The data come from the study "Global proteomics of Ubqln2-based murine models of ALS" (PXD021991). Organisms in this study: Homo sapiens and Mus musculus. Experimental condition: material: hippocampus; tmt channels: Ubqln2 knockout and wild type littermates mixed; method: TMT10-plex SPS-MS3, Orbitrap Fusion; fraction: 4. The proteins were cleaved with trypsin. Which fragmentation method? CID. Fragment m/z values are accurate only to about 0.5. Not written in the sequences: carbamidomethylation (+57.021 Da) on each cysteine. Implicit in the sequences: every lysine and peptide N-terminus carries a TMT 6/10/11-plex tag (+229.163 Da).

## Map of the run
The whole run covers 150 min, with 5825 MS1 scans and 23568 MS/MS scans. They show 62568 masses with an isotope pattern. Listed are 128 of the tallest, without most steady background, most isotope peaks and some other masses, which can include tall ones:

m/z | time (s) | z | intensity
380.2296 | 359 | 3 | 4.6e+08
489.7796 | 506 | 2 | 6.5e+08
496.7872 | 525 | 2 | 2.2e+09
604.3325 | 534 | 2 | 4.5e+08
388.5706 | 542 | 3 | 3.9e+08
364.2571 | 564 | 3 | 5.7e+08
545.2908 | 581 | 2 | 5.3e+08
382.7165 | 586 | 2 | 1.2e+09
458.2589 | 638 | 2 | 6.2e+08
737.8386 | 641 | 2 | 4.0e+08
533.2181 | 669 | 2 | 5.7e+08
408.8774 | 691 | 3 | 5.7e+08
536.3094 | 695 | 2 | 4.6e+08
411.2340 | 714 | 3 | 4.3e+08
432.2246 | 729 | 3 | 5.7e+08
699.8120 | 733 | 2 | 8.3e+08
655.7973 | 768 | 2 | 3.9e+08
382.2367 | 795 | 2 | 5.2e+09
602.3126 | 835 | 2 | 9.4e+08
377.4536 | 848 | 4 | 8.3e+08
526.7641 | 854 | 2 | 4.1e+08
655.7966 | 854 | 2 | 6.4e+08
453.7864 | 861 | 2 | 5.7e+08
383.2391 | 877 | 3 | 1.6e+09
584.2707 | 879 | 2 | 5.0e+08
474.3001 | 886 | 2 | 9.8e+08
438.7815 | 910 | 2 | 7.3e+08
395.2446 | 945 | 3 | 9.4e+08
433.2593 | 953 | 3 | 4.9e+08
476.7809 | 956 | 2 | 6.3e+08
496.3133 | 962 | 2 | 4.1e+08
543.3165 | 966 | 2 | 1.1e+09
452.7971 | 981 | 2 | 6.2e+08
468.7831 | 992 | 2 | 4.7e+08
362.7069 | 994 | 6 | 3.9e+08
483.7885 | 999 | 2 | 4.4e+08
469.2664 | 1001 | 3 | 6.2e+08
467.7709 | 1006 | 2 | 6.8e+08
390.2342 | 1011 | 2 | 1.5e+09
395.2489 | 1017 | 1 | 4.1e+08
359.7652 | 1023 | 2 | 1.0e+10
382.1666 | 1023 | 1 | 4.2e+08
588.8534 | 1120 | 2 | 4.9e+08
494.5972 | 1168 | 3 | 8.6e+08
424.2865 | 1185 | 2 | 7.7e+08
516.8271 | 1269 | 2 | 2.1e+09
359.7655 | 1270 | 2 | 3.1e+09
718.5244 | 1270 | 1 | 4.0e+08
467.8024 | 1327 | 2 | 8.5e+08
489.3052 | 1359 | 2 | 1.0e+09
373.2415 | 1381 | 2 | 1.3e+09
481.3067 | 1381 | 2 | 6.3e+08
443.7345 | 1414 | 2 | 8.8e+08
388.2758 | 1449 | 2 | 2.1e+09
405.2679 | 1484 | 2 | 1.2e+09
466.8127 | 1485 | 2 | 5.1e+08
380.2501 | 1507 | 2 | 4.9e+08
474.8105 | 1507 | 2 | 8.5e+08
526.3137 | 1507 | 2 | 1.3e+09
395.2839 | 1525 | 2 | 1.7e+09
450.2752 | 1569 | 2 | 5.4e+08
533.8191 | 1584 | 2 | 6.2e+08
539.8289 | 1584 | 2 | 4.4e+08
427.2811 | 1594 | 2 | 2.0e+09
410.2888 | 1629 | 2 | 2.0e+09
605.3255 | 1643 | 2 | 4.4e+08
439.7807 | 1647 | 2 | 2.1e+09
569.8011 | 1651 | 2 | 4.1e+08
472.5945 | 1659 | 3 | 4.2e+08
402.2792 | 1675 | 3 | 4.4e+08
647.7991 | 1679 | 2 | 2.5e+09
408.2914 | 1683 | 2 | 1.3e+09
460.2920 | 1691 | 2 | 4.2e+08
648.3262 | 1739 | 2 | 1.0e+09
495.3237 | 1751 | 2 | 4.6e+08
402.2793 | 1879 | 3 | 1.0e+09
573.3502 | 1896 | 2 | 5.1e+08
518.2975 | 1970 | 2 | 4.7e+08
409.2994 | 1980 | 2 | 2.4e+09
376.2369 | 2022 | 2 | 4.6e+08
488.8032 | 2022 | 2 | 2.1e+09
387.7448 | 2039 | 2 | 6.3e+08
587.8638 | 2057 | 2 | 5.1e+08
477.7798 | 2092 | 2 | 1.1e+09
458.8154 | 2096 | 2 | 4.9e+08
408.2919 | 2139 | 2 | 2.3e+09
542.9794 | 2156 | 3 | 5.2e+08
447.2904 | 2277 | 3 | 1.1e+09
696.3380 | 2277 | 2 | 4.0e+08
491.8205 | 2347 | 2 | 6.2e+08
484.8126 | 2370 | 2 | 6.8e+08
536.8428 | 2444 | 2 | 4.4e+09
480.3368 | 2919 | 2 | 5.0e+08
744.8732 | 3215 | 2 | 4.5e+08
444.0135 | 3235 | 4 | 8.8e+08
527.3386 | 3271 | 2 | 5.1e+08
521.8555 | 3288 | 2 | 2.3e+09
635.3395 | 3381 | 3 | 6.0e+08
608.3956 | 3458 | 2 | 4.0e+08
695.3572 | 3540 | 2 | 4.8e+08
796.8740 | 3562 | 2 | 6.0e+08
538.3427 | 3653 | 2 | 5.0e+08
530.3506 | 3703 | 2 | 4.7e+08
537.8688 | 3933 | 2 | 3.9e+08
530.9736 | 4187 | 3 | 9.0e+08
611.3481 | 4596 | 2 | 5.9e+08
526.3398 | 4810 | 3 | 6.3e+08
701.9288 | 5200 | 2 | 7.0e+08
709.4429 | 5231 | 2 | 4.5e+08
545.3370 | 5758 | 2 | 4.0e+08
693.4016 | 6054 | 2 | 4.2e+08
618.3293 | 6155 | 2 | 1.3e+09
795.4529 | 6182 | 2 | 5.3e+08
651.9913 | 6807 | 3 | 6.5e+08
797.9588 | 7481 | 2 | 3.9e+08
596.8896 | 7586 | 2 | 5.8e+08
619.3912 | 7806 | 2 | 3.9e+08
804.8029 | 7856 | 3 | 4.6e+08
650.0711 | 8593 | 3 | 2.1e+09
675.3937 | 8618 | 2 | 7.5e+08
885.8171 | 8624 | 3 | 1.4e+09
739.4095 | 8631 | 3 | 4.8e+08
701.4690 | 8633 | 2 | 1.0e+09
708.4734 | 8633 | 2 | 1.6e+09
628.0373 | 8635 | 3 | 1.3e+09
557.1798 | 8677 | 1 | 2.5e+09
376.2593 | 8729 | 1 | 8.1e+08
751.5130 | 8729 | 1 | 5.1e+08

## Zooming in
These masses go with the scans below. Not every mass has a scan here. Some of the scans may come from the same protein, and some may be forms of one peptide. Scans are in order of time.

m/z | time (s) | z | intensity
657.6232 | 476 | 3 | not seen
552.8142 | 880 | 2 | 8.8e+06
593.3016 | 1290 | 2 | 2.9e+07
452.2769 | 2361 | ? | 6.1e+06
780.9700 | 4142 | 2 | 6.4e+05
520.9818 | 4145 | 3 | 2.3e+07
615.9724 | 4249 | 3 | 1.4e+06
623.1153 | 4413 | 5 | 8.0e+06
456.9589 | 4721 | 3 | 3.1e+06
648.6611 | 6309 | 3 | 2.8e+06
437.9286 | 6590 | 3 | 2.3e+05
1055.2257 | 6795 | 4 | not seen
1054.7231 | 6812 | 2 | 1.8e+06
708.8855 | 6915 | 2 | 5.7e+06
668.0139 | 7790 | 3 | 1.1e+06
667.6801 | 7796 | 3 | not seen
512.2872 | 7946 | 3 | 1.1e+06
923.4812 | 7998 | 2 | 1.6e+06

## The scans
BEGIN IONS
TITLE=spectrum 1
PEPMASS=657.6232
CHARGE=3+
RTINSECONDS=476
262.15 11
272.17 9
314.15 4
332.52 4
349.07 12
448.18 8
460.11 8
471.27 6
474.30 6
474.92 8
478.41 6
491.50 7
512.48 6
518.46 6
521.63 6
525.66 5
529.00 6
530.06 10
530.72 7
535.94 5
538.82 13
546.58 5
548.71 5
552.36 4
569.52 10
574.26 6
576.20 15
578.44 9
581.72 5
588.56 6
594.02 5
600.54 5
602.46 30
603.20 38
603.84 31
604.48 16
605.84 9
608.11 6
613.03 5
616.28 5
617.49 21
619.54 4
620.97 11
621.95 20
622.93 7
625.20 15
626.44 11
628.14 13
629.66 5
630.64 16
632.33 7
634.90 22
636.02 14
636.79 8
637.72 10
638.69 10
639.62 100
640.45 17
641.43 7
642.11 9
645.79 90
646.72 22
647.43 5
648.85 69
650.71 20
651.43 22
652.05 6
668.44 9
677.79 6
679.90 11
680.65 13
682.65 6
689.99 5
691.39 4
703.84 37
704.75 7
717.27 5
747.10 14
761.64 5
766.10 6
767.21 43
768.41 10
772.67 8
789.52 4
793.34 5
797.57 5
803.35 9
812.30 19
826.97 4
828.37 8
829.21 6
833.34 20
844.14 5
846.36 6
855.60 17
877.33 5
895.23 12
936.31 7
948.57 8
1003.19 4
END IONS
Ions assigned:
- 262.15: y2
- 349.07: y3
- 767.21: y7
- 895.23: y8
- 448.18: y8^2+
- 677.79: y12^2+
- 833.34: b5
- 538.82: b7^2+
- 603.20: b8^2+
- 703.84: b10^2+
- 855.60: b13^2+
- 768.41: y7 isotope
Suggested sequence: QCVSEDQQSDSESSR
Match probability: 0.99

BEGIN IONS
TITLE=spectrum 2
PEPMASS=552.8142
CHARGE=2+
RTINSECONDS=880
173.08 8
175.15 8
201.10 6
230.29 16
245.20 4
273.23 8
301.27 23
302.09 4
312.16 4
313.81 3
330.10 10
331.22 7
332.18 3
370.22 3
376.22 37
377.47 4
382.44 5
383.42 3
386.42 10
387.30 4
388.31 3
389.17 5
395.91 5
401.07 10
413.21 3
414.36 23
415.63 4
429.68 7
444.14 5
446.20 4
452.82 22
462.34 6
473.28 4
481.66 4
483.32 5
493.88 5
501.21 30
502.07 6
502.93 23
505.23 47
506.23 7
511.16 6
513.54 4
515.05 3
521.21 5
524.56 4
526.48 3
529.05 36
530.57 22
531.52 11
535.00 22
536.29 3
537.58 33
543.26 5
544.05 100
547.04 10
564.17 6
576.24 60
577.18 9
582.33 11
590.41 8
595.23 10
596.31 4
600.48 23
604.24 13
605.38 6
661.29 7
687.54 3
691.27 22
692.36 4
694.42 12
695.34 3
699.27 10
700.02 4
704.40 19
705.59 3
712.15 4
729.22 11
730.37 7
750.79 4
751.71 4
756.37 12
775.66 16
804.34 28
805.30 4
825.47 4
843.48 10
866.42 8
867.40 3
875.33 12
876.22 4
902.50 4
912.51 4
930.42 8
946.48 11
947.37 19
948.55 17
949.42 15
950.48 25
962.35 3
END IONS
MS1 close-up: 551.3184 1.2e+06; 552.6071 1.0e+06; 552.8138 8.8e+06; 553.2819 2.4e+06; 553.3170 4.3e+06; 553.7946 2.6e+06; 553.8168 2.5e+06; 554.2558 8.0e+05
Ions assigned:
- 175.15: y1
- 604.24: y6
- 691.27: y7
- 804.34: y8
- 301.27: b1
- 414.36: b2
- 501.21: b3
- 699.27: b5
- 756.37: b6
- 843.48: b7
- 930.42: b8
- 389.17: y4-NH3
- 483.32: b3-H2O
- 825.47: b7-H2O
- 912.51: b8-H2O
- 273.23: a1
- 473.28: a3
- 902.50: a8
- 544.05: precursor-H2O^2+
- 502.07: b3 isotope
- 605.38: y6 isotope
- 692.36: y7 isotope
- 805.30: y8 isotope
Suggested sequence: ALSPTGSSR
Match probability: 0.99

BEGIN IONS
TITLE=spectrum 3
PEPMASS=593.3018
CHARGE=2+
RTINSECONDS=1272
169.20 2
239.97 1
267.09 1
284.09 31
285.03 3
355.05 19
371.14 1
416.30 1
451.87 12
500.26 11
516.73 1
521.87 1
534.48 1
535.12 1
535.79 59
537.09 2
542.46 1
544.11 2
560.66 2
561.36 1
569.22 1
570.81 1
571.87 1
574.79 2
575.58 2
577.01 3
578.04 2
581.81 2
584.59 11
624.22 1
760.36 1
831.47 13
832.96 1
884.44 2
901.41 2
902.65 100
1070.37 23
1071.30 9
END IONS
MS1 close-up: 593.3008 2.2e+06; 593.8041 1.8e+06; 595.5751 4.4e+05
Ions assigned:
- 284.09: y3
- 355.05: y4
- 831.47: b7
- 902.65: b8
- 1070.37: b10
- 1071.30: b10 isotope
Suggested sequence: SAEEGGAAPAP
Match probability: 0.90

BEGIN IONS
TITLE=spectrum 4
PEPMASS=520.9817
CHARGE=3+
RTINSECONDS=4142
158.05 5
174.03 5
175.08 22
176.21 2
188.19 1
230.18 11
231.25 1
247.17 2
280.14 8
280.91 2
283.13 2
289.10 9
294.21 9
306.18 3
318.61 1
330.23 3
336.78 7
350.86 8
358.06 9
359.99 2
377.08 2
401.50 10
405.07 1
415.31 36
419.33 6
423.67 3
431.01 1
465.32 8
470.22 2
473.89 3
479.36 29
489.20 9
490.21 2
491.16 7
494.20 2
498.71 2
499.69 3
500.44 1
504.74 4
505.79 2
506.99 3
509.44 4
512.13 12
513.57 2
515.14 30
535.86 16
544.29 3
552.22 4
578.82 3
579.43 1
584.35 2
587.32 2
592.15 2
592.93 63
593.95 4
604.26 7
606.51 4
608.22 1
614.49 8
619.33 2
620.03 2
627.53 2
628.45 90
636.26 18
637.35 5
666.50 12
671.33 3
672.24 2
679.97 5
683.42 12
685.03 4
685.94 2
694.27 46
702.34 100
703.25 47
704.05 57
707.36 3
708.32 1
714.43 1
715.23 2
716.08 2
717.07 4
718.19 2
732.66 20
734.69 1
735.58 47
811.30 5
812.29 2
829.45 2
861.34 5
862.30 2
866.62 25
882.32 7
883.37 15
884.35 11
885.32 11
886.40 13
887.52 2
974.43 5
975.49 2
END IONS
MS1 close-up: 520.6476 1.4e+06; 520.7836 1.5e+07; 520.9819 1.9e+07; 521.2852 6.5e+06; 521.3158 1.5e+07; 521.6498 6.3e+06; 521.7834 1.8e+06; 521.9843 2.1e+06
Ions assigned:
- 175.08: y1
- 306.18: y2
- 377.08: y3
- 491.16: y4
- 604.26: y5
- 861.34: y7
- 974.43: y8
- 350.86: b2^2+
- 415.31: b3^2+
- 535.86: b5^2+
- 592.93: b6^2+
- 628.45: b7^2+
- 694.27: b8^2+
- 158.05: y1-NH3
- 289.10: y2-NH3
- 683.42: b2-NH3
- 294.21: b1^2+ or y5-NH3^2+
- 515.14: precursor-H2O^3+
- 862.30: y7 isotope
- 975.49: y8 isotope
Suggested sequence: KLEQLNAMR
Match probability: 0.99

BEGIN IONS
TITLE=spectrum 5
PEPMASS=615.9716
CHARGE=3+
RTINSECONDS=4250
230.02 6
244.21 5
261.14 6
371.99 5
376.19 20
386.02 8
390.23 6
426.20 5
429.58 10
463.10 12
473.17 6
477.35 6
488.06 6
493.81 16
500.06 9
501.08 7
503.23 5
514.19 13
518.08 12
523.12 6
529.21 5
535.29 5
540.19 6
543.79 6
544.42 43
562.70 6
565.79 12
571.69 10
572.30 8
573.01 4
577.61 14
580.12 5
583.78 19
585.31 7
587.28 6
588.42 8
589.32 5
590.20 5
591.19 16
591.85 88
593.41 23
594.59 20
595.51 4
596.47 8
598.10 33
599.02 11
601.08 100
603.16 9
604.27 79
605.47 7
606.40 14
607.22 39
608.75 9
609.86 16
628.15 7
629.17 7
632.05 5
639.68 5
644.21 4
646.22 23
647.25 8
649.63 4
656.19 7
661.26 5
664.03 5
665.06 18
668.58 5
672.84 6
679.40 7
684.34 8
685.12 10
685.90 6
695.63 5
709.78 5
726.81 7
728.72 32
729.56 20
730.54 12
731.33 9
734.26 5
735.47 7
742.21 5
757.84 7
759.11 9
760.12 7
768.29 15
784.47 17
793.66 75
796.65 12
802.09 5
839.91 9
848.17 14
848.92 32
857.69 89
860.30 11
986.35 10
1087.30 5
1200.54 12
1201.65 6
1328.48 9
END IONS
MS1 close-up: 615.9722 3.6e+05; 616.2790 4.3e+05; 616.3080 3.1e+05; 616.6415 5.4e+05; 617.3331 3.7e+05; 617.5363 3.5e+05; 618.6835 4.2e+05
Ions assigned:
- 261.14: y2
- 390.23: y3
- 518.08: y4
- 646.22: y5
- 860.30: y7
- 986.35: b6
- 493.81: b6^2+
- 544.42: b7^2+
- 1200.54: b8
- 601.08: b8^2+
- 665.06: b9^2+
- 728.72: b10^2+
- 793.66: b11^2+
- 857.69: b12^2+
- 591.85: b8-H2O^2+
- 784.47: b11-H2O^2+
- 647.25: y5 isotope
- 1201.65: b8 isotope
Suggested sequence: EEELQQTLQQEQN
Match probability: 0.90

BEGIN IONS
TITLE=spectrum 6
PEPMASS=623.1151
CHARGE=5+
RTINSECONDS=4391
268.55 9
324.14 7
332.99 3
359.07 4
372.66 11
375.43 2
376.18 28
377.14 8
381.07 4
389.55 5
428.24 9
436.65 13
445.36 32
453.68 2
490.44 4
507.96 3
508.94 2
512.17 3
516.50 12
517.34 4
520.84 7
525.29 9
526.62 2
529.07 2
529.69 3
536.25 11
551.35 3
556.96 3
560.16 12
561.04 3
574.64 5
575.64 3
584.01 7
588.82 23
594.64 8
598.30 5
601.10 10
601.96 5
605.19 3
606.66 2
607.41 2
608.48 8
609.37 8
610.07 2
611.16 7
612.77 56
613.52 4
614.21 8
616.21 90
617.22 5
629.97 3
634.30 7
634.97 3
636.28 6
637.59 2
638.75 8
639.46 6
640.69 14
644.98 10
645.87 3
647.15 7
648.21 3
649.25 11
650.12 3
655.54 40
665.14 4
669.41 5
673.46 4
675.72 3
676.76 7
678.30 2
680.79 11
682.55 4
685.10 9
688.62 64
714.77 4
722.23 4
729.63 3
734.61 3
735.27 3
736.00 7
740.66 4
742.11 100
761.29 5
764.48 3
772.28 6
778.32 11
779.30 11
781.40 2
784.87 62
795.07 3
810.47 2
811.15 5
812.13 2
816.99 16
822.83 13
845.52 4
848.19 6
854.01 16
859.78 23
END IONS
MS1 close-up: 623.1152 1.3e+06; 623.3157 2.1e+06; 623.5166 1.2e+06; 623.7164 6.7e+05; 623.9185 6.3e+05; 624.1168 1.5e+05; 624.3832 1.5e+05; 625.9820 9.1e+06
Ions assigned: -
Suggested sequence: not identified

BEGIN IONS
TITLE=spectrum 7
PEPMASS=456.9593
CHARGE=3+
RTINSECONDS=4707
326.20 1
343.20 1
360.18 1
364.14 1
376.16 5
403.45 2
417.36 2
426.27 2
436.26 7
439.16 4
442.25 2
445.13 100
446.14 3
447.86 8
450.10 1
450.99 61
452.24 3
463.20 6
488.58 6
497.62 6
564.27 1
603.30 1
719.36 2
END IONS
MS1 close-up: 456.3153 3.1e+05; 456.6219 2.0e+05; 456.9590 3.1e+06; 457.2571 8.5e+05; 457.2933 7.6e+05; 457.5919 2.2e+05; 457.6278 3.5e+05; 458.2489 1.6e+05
Ions assigned: -
Suggested sequence: unknown

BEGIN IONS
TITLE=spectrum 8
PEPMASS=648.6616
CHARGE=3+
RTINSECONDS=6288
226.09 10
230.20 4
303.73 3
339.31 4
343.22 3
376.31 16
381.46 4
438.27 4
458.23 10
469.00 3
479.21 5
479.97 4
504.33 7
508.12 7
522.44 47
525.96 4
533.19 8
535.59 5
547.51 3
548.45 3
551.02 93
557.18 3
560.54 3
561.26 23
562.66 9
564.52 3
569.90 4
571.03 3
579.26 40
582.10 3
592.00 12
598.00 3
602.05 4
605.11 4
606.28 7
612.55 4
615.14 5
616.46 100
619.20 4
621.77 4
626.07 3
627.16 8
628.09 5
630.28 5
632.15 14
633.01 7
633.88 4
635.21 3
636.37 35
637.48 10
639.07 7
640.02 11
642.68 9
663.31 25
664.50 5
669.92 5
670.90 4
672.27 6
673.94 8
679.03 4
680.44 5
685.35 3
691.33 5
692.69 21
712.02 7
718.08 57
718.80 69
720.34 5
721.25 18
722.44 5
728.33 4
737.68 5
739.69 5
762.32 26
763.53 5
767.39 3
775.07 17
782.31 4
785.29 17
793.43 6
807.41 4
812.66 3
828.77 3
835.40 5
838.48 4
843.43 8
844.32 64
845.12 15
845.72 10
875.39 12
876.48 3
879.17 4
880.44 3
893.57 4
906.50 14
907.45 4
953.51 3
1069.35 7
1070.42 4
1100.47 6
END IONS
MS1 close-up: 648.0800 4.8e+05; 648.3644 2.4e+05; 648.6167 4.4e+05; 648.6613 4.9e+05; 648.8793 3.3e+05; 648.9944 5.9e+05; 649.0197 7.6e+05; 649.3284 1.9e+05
Ions assigned:
- 606.28: y4
- 663.31: y5
- 762.32: y6
- 875.39: y7
- 1100.47: y9
- 551.02: y9^2+
- 343.22: b1
- 844.32: b5
- 592.00: b8^2+
- 632.15: b3 or b9-H2O^2+
- 642.68: precursor-H2O^3+
- 664.50: y5 isotope
- 876.48: y7 isotope
Suggested sequence: LECPDPQIVGHYMR
Match probability: 0.98

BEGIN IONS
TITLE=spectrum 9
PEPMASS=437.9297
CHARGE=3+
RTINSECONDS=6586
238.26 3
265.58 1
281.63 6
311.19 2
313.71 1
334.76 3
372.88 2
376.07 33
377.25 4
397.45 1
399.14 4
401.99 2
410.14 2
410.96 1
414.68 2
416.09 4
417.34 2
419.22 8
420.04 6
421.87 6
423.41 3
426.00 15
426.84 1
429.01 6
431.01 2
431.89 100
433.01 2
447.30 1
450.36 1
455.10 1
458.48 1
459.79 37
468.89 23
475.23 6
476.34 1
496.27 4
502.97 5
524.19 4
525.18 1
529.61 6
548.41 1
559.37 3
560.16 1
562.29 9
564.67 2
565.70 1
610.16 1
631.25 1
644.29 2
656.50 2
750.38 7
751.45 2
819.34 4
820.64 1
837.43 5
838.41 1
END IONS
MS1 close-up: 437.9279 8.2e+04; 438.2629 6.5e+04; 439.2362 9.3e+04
Ions assigned:
- 376.07: y1
- 475.23: y2
- 562.29: y3
- 281.63: y3^2+
- 524.19: b2
- 750.38: b4
- 837.43: b5
- 419.22: b5^2+
- 468.89: b6^2+
- 819.34: b5-H2O
- 459.79: b6-H2O^2+
- 496.27: a2
- 431.89: precursor-H2O^3+
- 476.34: y2 isotope
- 525.18: b2 isotope
- 751.45: b4 isotope
- 838.41: b5 isotope
Suggested sequence: FFPESVK
Match probability: 0.95

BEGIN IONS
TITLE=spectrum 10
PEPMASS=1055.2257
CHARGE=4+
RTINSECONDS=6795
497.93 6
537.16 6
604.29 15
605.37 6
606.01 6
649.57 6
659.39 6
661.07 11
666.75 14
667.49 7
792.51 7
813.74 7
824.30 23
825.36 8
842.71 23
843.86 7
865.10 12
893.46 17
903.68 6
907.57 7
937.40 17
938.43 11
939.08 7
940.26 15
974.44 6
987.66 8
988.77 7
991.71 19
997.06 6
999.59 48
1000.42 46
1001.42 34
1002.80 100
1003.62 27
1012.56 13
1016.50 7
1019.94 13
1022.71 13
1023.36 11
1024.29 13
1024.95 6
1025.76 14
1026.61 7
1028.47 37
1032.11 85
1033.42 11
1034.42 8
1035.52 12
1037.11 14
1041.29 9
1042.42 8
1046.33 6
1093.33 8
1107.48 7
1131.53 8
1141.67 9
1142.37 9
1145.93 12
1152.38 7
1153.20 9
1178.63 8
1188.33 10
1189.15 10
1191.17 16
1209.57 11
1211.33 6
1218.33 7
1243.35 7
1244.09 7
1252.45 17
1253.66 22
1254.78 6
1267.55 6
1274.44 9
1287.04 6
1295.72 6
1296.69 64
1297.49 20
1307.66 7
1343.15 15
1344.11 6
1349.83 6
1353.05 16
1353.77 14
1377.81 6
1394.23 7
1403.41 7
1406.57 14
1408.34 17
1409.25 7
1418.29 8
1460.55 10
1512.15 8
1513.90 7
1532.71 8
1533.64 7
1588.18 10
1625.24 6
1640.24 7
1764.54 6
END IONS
Ions assigned:
- 893.46: y15^2+
- 999.59: y17^2+
- 1188.33: y20^2+
- 1252.45: y21^2+
- 1353.05: y23^2+
- 1460.55: y25^2+
- 1002.80: y26^3+
- 824.30: b6
- 937.40: b7
- 1024.29: b8
- 1152.38: b9
- 1209.57: b10
- 825.36: b6 isotope
- 938.43: b7 isotope
Suggested sequence: YASSGELSQGSSQLSEDFDPDEHSLQGSELDDERDR isolated at M+3
Match probability: 0.80
Alternative assignments: another sequence or form [0.20]

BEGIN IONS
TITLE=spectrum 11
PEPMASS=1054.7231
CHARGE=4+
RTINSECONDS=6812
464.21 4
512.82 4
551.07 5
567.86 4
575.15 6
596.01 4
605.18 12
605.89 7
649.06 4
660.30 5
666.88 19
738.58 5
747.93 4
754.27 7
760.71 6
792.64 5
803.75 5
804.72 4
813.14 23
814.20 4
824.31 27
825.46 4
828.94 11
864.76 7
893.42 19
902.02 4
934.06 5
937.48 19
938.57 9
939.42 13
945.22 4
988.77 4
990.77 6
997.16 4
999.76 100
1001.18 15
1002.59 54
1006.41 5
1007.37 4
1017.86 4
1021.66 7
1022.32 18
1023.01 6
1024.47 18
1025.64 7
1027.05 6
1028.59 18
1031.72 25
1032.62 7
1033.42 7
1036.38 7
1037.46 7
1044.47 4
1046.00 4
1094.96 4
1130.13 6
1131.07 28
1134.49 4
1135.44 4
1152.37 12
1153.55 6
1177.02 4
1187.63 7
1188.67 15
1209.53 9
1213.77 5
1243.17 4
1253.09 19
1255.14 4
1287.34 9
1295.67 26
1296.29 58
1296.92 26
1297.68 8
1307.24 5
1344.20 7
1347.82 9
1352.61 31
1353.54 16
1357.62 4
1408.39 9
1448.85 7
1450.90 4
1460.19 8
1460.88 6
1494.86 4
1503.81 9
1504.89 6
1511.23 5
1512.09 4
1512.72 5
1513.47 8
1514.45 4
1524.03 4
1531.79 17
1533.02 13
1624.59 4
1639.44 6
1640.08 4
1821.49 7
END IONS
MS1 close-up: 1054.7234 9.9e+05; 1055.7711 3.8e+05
Ions assigned:
- 575.15: y4
- 828.94: y14^2+
- 893.42: y15^2+
- 999.76: y17^2+
- 1296.29: y22^2+
- 1352.61: y23^2+
- 1460.19: y25^2+
- 1002.59: y26^3+
- 464.21: b2
- 824.31: b6
- 937.48: b7
- 1024.47: b8
- 1152.37: b9
- 1209.53: b10
- 813.14: b14^2+
- 1512.72: b26^2+
- 1347.82: b35^3+
- 1006.41: b8-H2O
- 1503.81: y26^2+ or b26-H2O^2+
- 825.46: b6 isotope
- 938.57: b7 isotope
- 1007.37: b8-H2O isotope
- 1025.64: b8 isotope
- 1153.55: b9 isotope
Suggested sequence: YASSGELSQGSSQLSEDFDPDEHSLQGSELDDERDR isolated at M+1
Match probability: 0.90
Alternative assignments: YASSGELSQ[+0.9840]GSSQLSEDFDPDEHSLQGSELDDERDR [0.05]
The extra dalton could be deamidation or an isotope peak.

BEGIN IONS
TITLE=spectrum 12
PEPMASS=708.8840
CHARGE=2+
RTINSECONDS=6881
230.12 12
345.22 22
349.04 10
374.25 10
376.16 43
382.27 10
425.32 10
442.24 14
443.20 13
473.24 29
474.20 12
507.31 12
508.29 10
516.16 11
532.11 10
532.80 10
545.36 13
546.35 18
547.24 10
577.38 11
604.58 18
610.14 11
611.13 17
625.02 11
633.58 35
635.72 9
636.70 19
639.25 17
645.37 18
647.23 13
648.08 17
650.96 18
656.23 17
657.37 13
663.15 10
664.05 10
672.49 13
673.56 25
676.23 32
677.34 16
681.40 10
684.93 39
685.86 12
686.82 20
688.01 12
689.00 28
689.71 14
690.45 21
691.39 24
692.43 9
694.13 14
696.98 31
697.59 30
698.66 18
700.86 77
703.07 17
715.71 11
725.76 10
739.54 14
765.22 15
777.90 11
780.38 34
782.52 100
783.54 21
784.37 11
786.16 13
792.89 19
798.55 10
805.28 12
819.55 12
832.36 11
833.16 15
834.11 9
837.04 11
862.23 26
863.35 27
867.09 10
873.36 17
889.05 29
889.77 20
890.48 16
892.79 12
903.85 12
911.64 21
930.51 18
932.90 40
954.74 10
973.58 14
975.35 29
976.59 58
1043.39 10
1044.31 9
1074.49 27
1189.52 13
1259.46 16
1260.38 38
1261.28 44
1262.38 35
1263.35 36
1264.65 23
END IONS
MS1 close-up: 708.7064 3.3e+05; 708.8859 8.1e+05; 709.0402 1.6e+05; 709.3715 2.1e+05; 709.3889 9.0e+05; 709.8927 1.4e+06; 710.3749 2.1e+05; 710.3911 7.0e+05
Ions assigned:
- 345.22: y3
- 442.24: y4
- 1043.39: y9
- 374.25: b2
- 516.16: b4
- 676.23: b5
- 862.23: b6
- 975.35: b7
- 700.86: precursor-NH3^2+
- 677.34: b5 isotope
Suggested sequence: GSAACWLPLGR
Match probability: 0.40
Alternative assignments: another sequence or form [0.60]

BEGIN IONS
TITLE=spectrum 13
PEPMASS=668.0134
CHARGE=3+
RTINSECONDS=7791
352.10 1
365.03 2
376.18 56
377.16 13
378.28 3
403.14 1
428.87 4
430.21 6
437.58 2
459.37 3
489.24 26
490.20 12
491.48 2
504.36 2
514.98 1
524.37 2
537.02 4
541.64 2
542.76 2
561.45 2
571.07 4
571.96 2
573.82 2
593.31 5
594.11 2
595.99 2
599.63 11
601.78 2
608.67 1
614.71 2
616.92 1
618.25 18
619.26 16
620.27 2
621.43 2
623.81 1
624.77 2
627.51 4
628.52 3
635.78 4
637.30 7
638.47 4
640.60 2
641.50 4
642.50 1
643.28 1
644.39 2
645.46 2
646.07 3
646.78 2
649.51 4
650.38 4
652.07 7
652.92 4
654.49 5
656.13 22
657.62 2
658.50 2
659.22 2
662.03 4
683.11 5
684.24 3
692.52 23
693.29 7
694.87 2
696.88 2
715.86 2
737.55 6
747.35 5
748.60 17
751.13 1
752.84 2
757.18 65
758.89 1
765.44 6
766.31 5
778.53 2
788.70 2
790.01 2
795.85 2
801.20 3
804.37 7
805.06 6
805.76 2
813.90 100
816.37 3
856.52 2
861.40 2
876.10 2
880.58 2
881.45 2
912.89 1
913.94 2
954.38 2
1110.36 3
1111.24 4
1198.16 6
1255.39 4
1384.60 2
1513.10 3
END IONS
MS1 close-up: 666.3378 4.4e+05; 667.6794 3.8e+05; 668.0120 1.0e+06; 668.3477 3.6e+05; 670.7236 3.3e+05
Ions assigned:
- 376.18: y1
- 489.24: y2
- 618.25: y3
- 637.30: b3
- 765.44: b4
- 1110.36: b7
- 599.63: b8^2+
- 692.52: b10^2+
- 757.18: b11^2+
Suggested sequence: FFIQDDDSGEELK isolated at M+1
Match probability: 0.85
Alternative assignments: FFIQ[+0.9840]DDDSGEELK [0.15]
The extra dalton could be deamidation or an isotope peak.

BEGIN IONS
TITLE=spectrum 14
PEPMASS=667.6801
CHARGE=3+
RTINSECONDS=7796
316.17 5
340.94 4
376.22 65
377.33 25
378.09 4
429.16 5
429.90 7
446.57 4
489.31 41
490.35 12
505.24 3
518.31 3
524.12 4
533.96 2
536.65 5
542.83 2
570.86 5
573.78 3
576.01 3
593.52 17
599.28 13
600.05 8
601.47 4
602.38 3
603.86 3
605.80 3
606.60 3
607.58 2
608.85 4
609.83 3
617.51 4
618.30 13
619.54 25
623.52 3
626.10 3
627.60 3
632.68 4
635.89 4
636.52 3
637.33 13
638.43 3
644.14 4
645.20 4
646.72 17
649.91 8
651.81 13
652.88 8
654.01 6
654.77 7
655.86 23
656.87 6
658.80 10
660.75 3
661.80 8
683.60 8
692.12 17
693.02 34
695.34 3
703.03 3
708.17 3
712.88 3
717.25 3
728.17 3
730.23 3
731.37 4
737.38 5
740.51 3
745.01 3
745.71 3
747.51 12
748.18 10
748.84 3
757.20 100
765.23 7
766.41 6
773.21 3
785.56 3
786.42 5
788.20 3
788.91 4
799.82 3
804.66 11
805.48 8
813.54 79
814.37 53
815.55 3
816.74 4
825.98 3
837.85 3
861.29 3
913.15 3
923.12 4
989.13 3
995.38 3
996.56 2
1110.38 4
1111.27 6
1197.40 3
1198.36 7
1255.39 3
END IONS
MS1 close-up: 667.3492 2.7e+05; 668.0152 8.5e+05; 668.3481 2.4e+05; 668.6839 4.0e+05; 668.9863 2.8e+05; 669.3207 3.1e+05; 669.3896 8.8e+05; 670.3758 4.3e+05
Ions assigned:
- 376.22: y1
- 489.31: y2
- 618.30: y3
- 747.51: y4
- 524.12: b2
- 637.33: b3
- 995.38: b6
- 1110.38: b7
- 1197.40: b8
- 599.28: b8^2+
- 692.12: b10^2+
- 757.20: b11^2+
- 813.54: b12^2+
- 683.60: b10-H2O^2+
- 661.80: precursor-H2O^3+
- 490.35: y2 isotope
- 638.43: b3 isotope
Suggested sequence: FFIQDDDSGEELK
Match probability: 0.99

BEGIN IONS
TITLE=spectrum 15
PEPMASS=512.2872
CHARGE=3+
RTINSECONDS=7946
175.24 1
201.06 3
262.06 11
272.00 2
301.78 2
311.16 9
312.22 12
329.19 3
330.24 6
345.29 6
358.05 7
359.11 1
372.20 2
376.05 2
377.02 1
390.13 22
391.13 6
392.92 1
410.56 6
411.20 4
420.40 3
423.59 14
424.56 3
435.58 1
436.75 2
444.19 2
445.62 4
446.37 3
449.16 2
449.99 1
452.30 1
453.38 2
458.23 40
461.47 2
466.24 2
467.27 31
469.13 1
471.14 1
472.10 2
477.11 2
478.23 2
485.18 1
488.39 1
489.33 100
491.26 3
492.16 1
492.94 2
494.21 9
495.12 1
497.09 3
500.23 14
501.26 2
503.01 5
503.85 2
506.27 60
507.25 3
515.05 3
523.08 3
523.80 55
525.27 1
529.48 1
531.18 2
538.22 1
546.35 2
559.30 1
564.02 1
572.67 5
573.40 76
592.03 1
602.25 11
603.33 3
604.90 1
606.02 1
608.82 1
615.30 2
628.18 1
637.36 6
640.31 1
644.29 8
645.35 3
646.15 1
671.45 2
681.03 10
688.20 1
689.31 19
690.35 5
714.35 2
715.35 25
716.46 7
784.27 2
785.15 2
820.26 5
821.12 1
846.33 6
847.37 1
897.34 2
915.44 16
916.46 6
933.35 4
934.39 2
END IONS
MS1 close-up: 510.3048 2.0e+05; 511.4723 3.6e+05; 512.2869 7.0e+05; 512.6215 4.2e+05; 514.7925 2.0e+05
Ions assigned:
- 262.06: y2
- 390.13: y3
- 489.33: y4
- 602.25: y5
- 689.31: y6
- 345.29: y6^2+
- 820.26: y7
- 410.56: y7^2+
- 329.19: b1
- 644.29: b4
- 715.35: b5
- 846.33: b6
- 423.59: b6^2+
- 933.35: b7
- 467.27: b7^2+
- 523.80: b8^2+
- 573.40: b9^2+
- 637.36: b10^2+
- 681.03: b11^2+
- 915.44: b7-H2O
- 458.23: b7-H2O^2+
- 494.21: y9-NH3^2+ or y9-H2O^2+
- 506.27: precursor-H2O^3+
- 391.13: y3 isotope
- 603.33: y5 isotope
- 645.35: b4 isotope
- 690.35: y6 isotope
- 716.46: b5 isotope
- 821.12: y7 isotope
- 847.37: b6 isotope
- 916.46: b7-H2O isotope
- 934.39: b7 isotope
Suggested sequence: VSDLAMSLVQSR
Match probability: 0.99

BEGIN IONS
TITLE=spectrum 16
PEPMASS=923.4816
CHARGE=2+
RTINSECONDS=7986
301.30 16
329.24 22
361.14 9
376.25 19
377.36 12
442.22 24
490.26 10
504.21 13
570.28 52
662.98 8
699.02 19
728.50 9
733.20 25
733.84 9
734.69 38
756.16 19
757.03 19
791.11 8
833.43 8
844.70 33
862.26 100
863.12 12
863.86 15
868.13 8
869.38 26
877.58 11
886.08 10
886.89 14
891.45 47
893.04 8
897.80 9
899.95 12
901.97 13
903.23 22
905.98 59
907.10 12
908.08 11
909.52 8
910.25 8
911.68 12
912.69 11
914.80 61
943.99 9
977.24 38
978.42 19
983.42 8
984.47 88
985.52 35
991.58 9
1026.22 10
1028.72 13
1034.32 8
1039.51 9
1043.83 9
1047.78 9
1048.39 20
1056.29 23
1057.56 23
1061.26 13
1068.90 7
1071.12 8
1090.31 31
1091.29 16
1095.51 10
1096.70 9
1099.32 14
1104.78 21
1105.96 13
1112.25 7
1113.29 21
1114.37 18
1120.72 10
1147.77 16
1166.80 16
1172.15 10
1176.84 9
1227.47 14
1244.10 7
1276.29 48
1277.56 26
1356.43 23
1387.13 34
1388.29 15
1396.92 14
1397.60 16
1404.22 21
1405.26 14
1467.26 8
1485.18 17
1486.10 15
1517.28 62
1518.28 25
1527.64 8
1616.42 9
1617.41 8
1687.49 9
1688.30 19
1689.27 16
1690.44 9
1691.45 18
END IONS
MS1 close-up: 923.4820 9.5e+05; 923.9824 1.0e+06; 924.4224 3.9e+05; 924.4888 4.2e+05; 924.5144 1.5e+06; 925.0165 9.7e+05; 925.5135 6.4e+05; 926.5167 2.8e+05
Ions assigned:
- 361.14: y3
- 490.26: y4
- 733.20: y6
- 862.26: y7
- 977.24: y8
- 1090.31: y9
- 1276.29: y10
- 329.24: b1
- 442.22: b2
- 570.28: b3
- 869.38: b5
- 984.47: b6
- 1227.47: b8
- 1356.43: b9
- 1095.51: b7-H2O
- 914.80: precursor-H2O^2+
- 863.12: y7 isotope
- 978.42: y8 isotope
- 985.52: b6 isotope
- 1091.29: y9 isotope
Suggested sequence: VIQWLDENEEVSR
Match probability: 0.99

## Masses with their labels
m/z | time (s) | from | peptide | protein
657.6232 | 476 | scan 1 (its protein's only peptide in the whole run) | QCVSEDQQSDSESSR | Tcp11l2 (rests on one peptide)
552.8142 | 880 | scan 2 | ALSPTGSSR | Unc13a
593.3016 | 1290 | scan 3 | SAEEGGAAPAP | Unc13a
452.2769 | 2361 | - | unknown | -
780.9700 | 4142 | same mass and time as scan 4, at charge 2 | KLEQLNAMR | Unc13a
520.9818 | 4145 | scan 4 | KLEQLNAMR | Unc13a
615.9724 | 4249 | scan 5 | EEELQQTLQQEQN | Plec
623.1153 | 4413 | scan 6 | unknown | -
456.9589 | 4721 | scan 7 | unknown | -
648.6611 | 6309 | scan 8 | LECPDPQIVGHYMR | Unc13a
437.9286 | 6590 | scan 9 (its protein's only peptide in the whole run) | FFPESVK | Vwa5a (rests on one peptide)
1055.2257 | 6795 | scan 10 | YASSGELSQGSSQLSEDFDPDEHSLQGSELDDERDR isolated at M+3 (uncertain) | Unc13a, if the peptide is right
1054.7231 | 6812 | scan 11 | YASSGELSQGSSQLSEDFDPDEHSLQGSELDDERDR isolated at M+1 | Unc13a
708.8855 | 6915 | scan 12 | GSAACWLPLGR (only a guess) | Unc13a, if the peptide is right
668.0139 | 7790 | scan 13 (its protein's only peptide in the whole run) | FFIQDDDSGEELK isolated at M+1 | Camta2 (rests on one peptide)
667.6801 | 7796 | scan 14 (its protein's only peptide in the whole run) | FFIQDDDSGEELK | Camta2 (rests on one peptide)
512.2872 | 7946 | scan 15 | VSDLAMSLVQSR | Unc13a
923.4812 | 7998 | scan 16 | VIQWLDENEEVSR | Unc13a

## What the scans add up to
- Scans 2, 3, 4, 8, 11, 15 and 16: 7 peptides of Protein unc-13 homolog A (Unc13a, Q4KUS2). These scans cover residues 144-152, 253-297, 512-523, 1158-1170, 1215-1228 and 1702-1712 of its 1712 residues. Scans 10 and 12 may belong here too.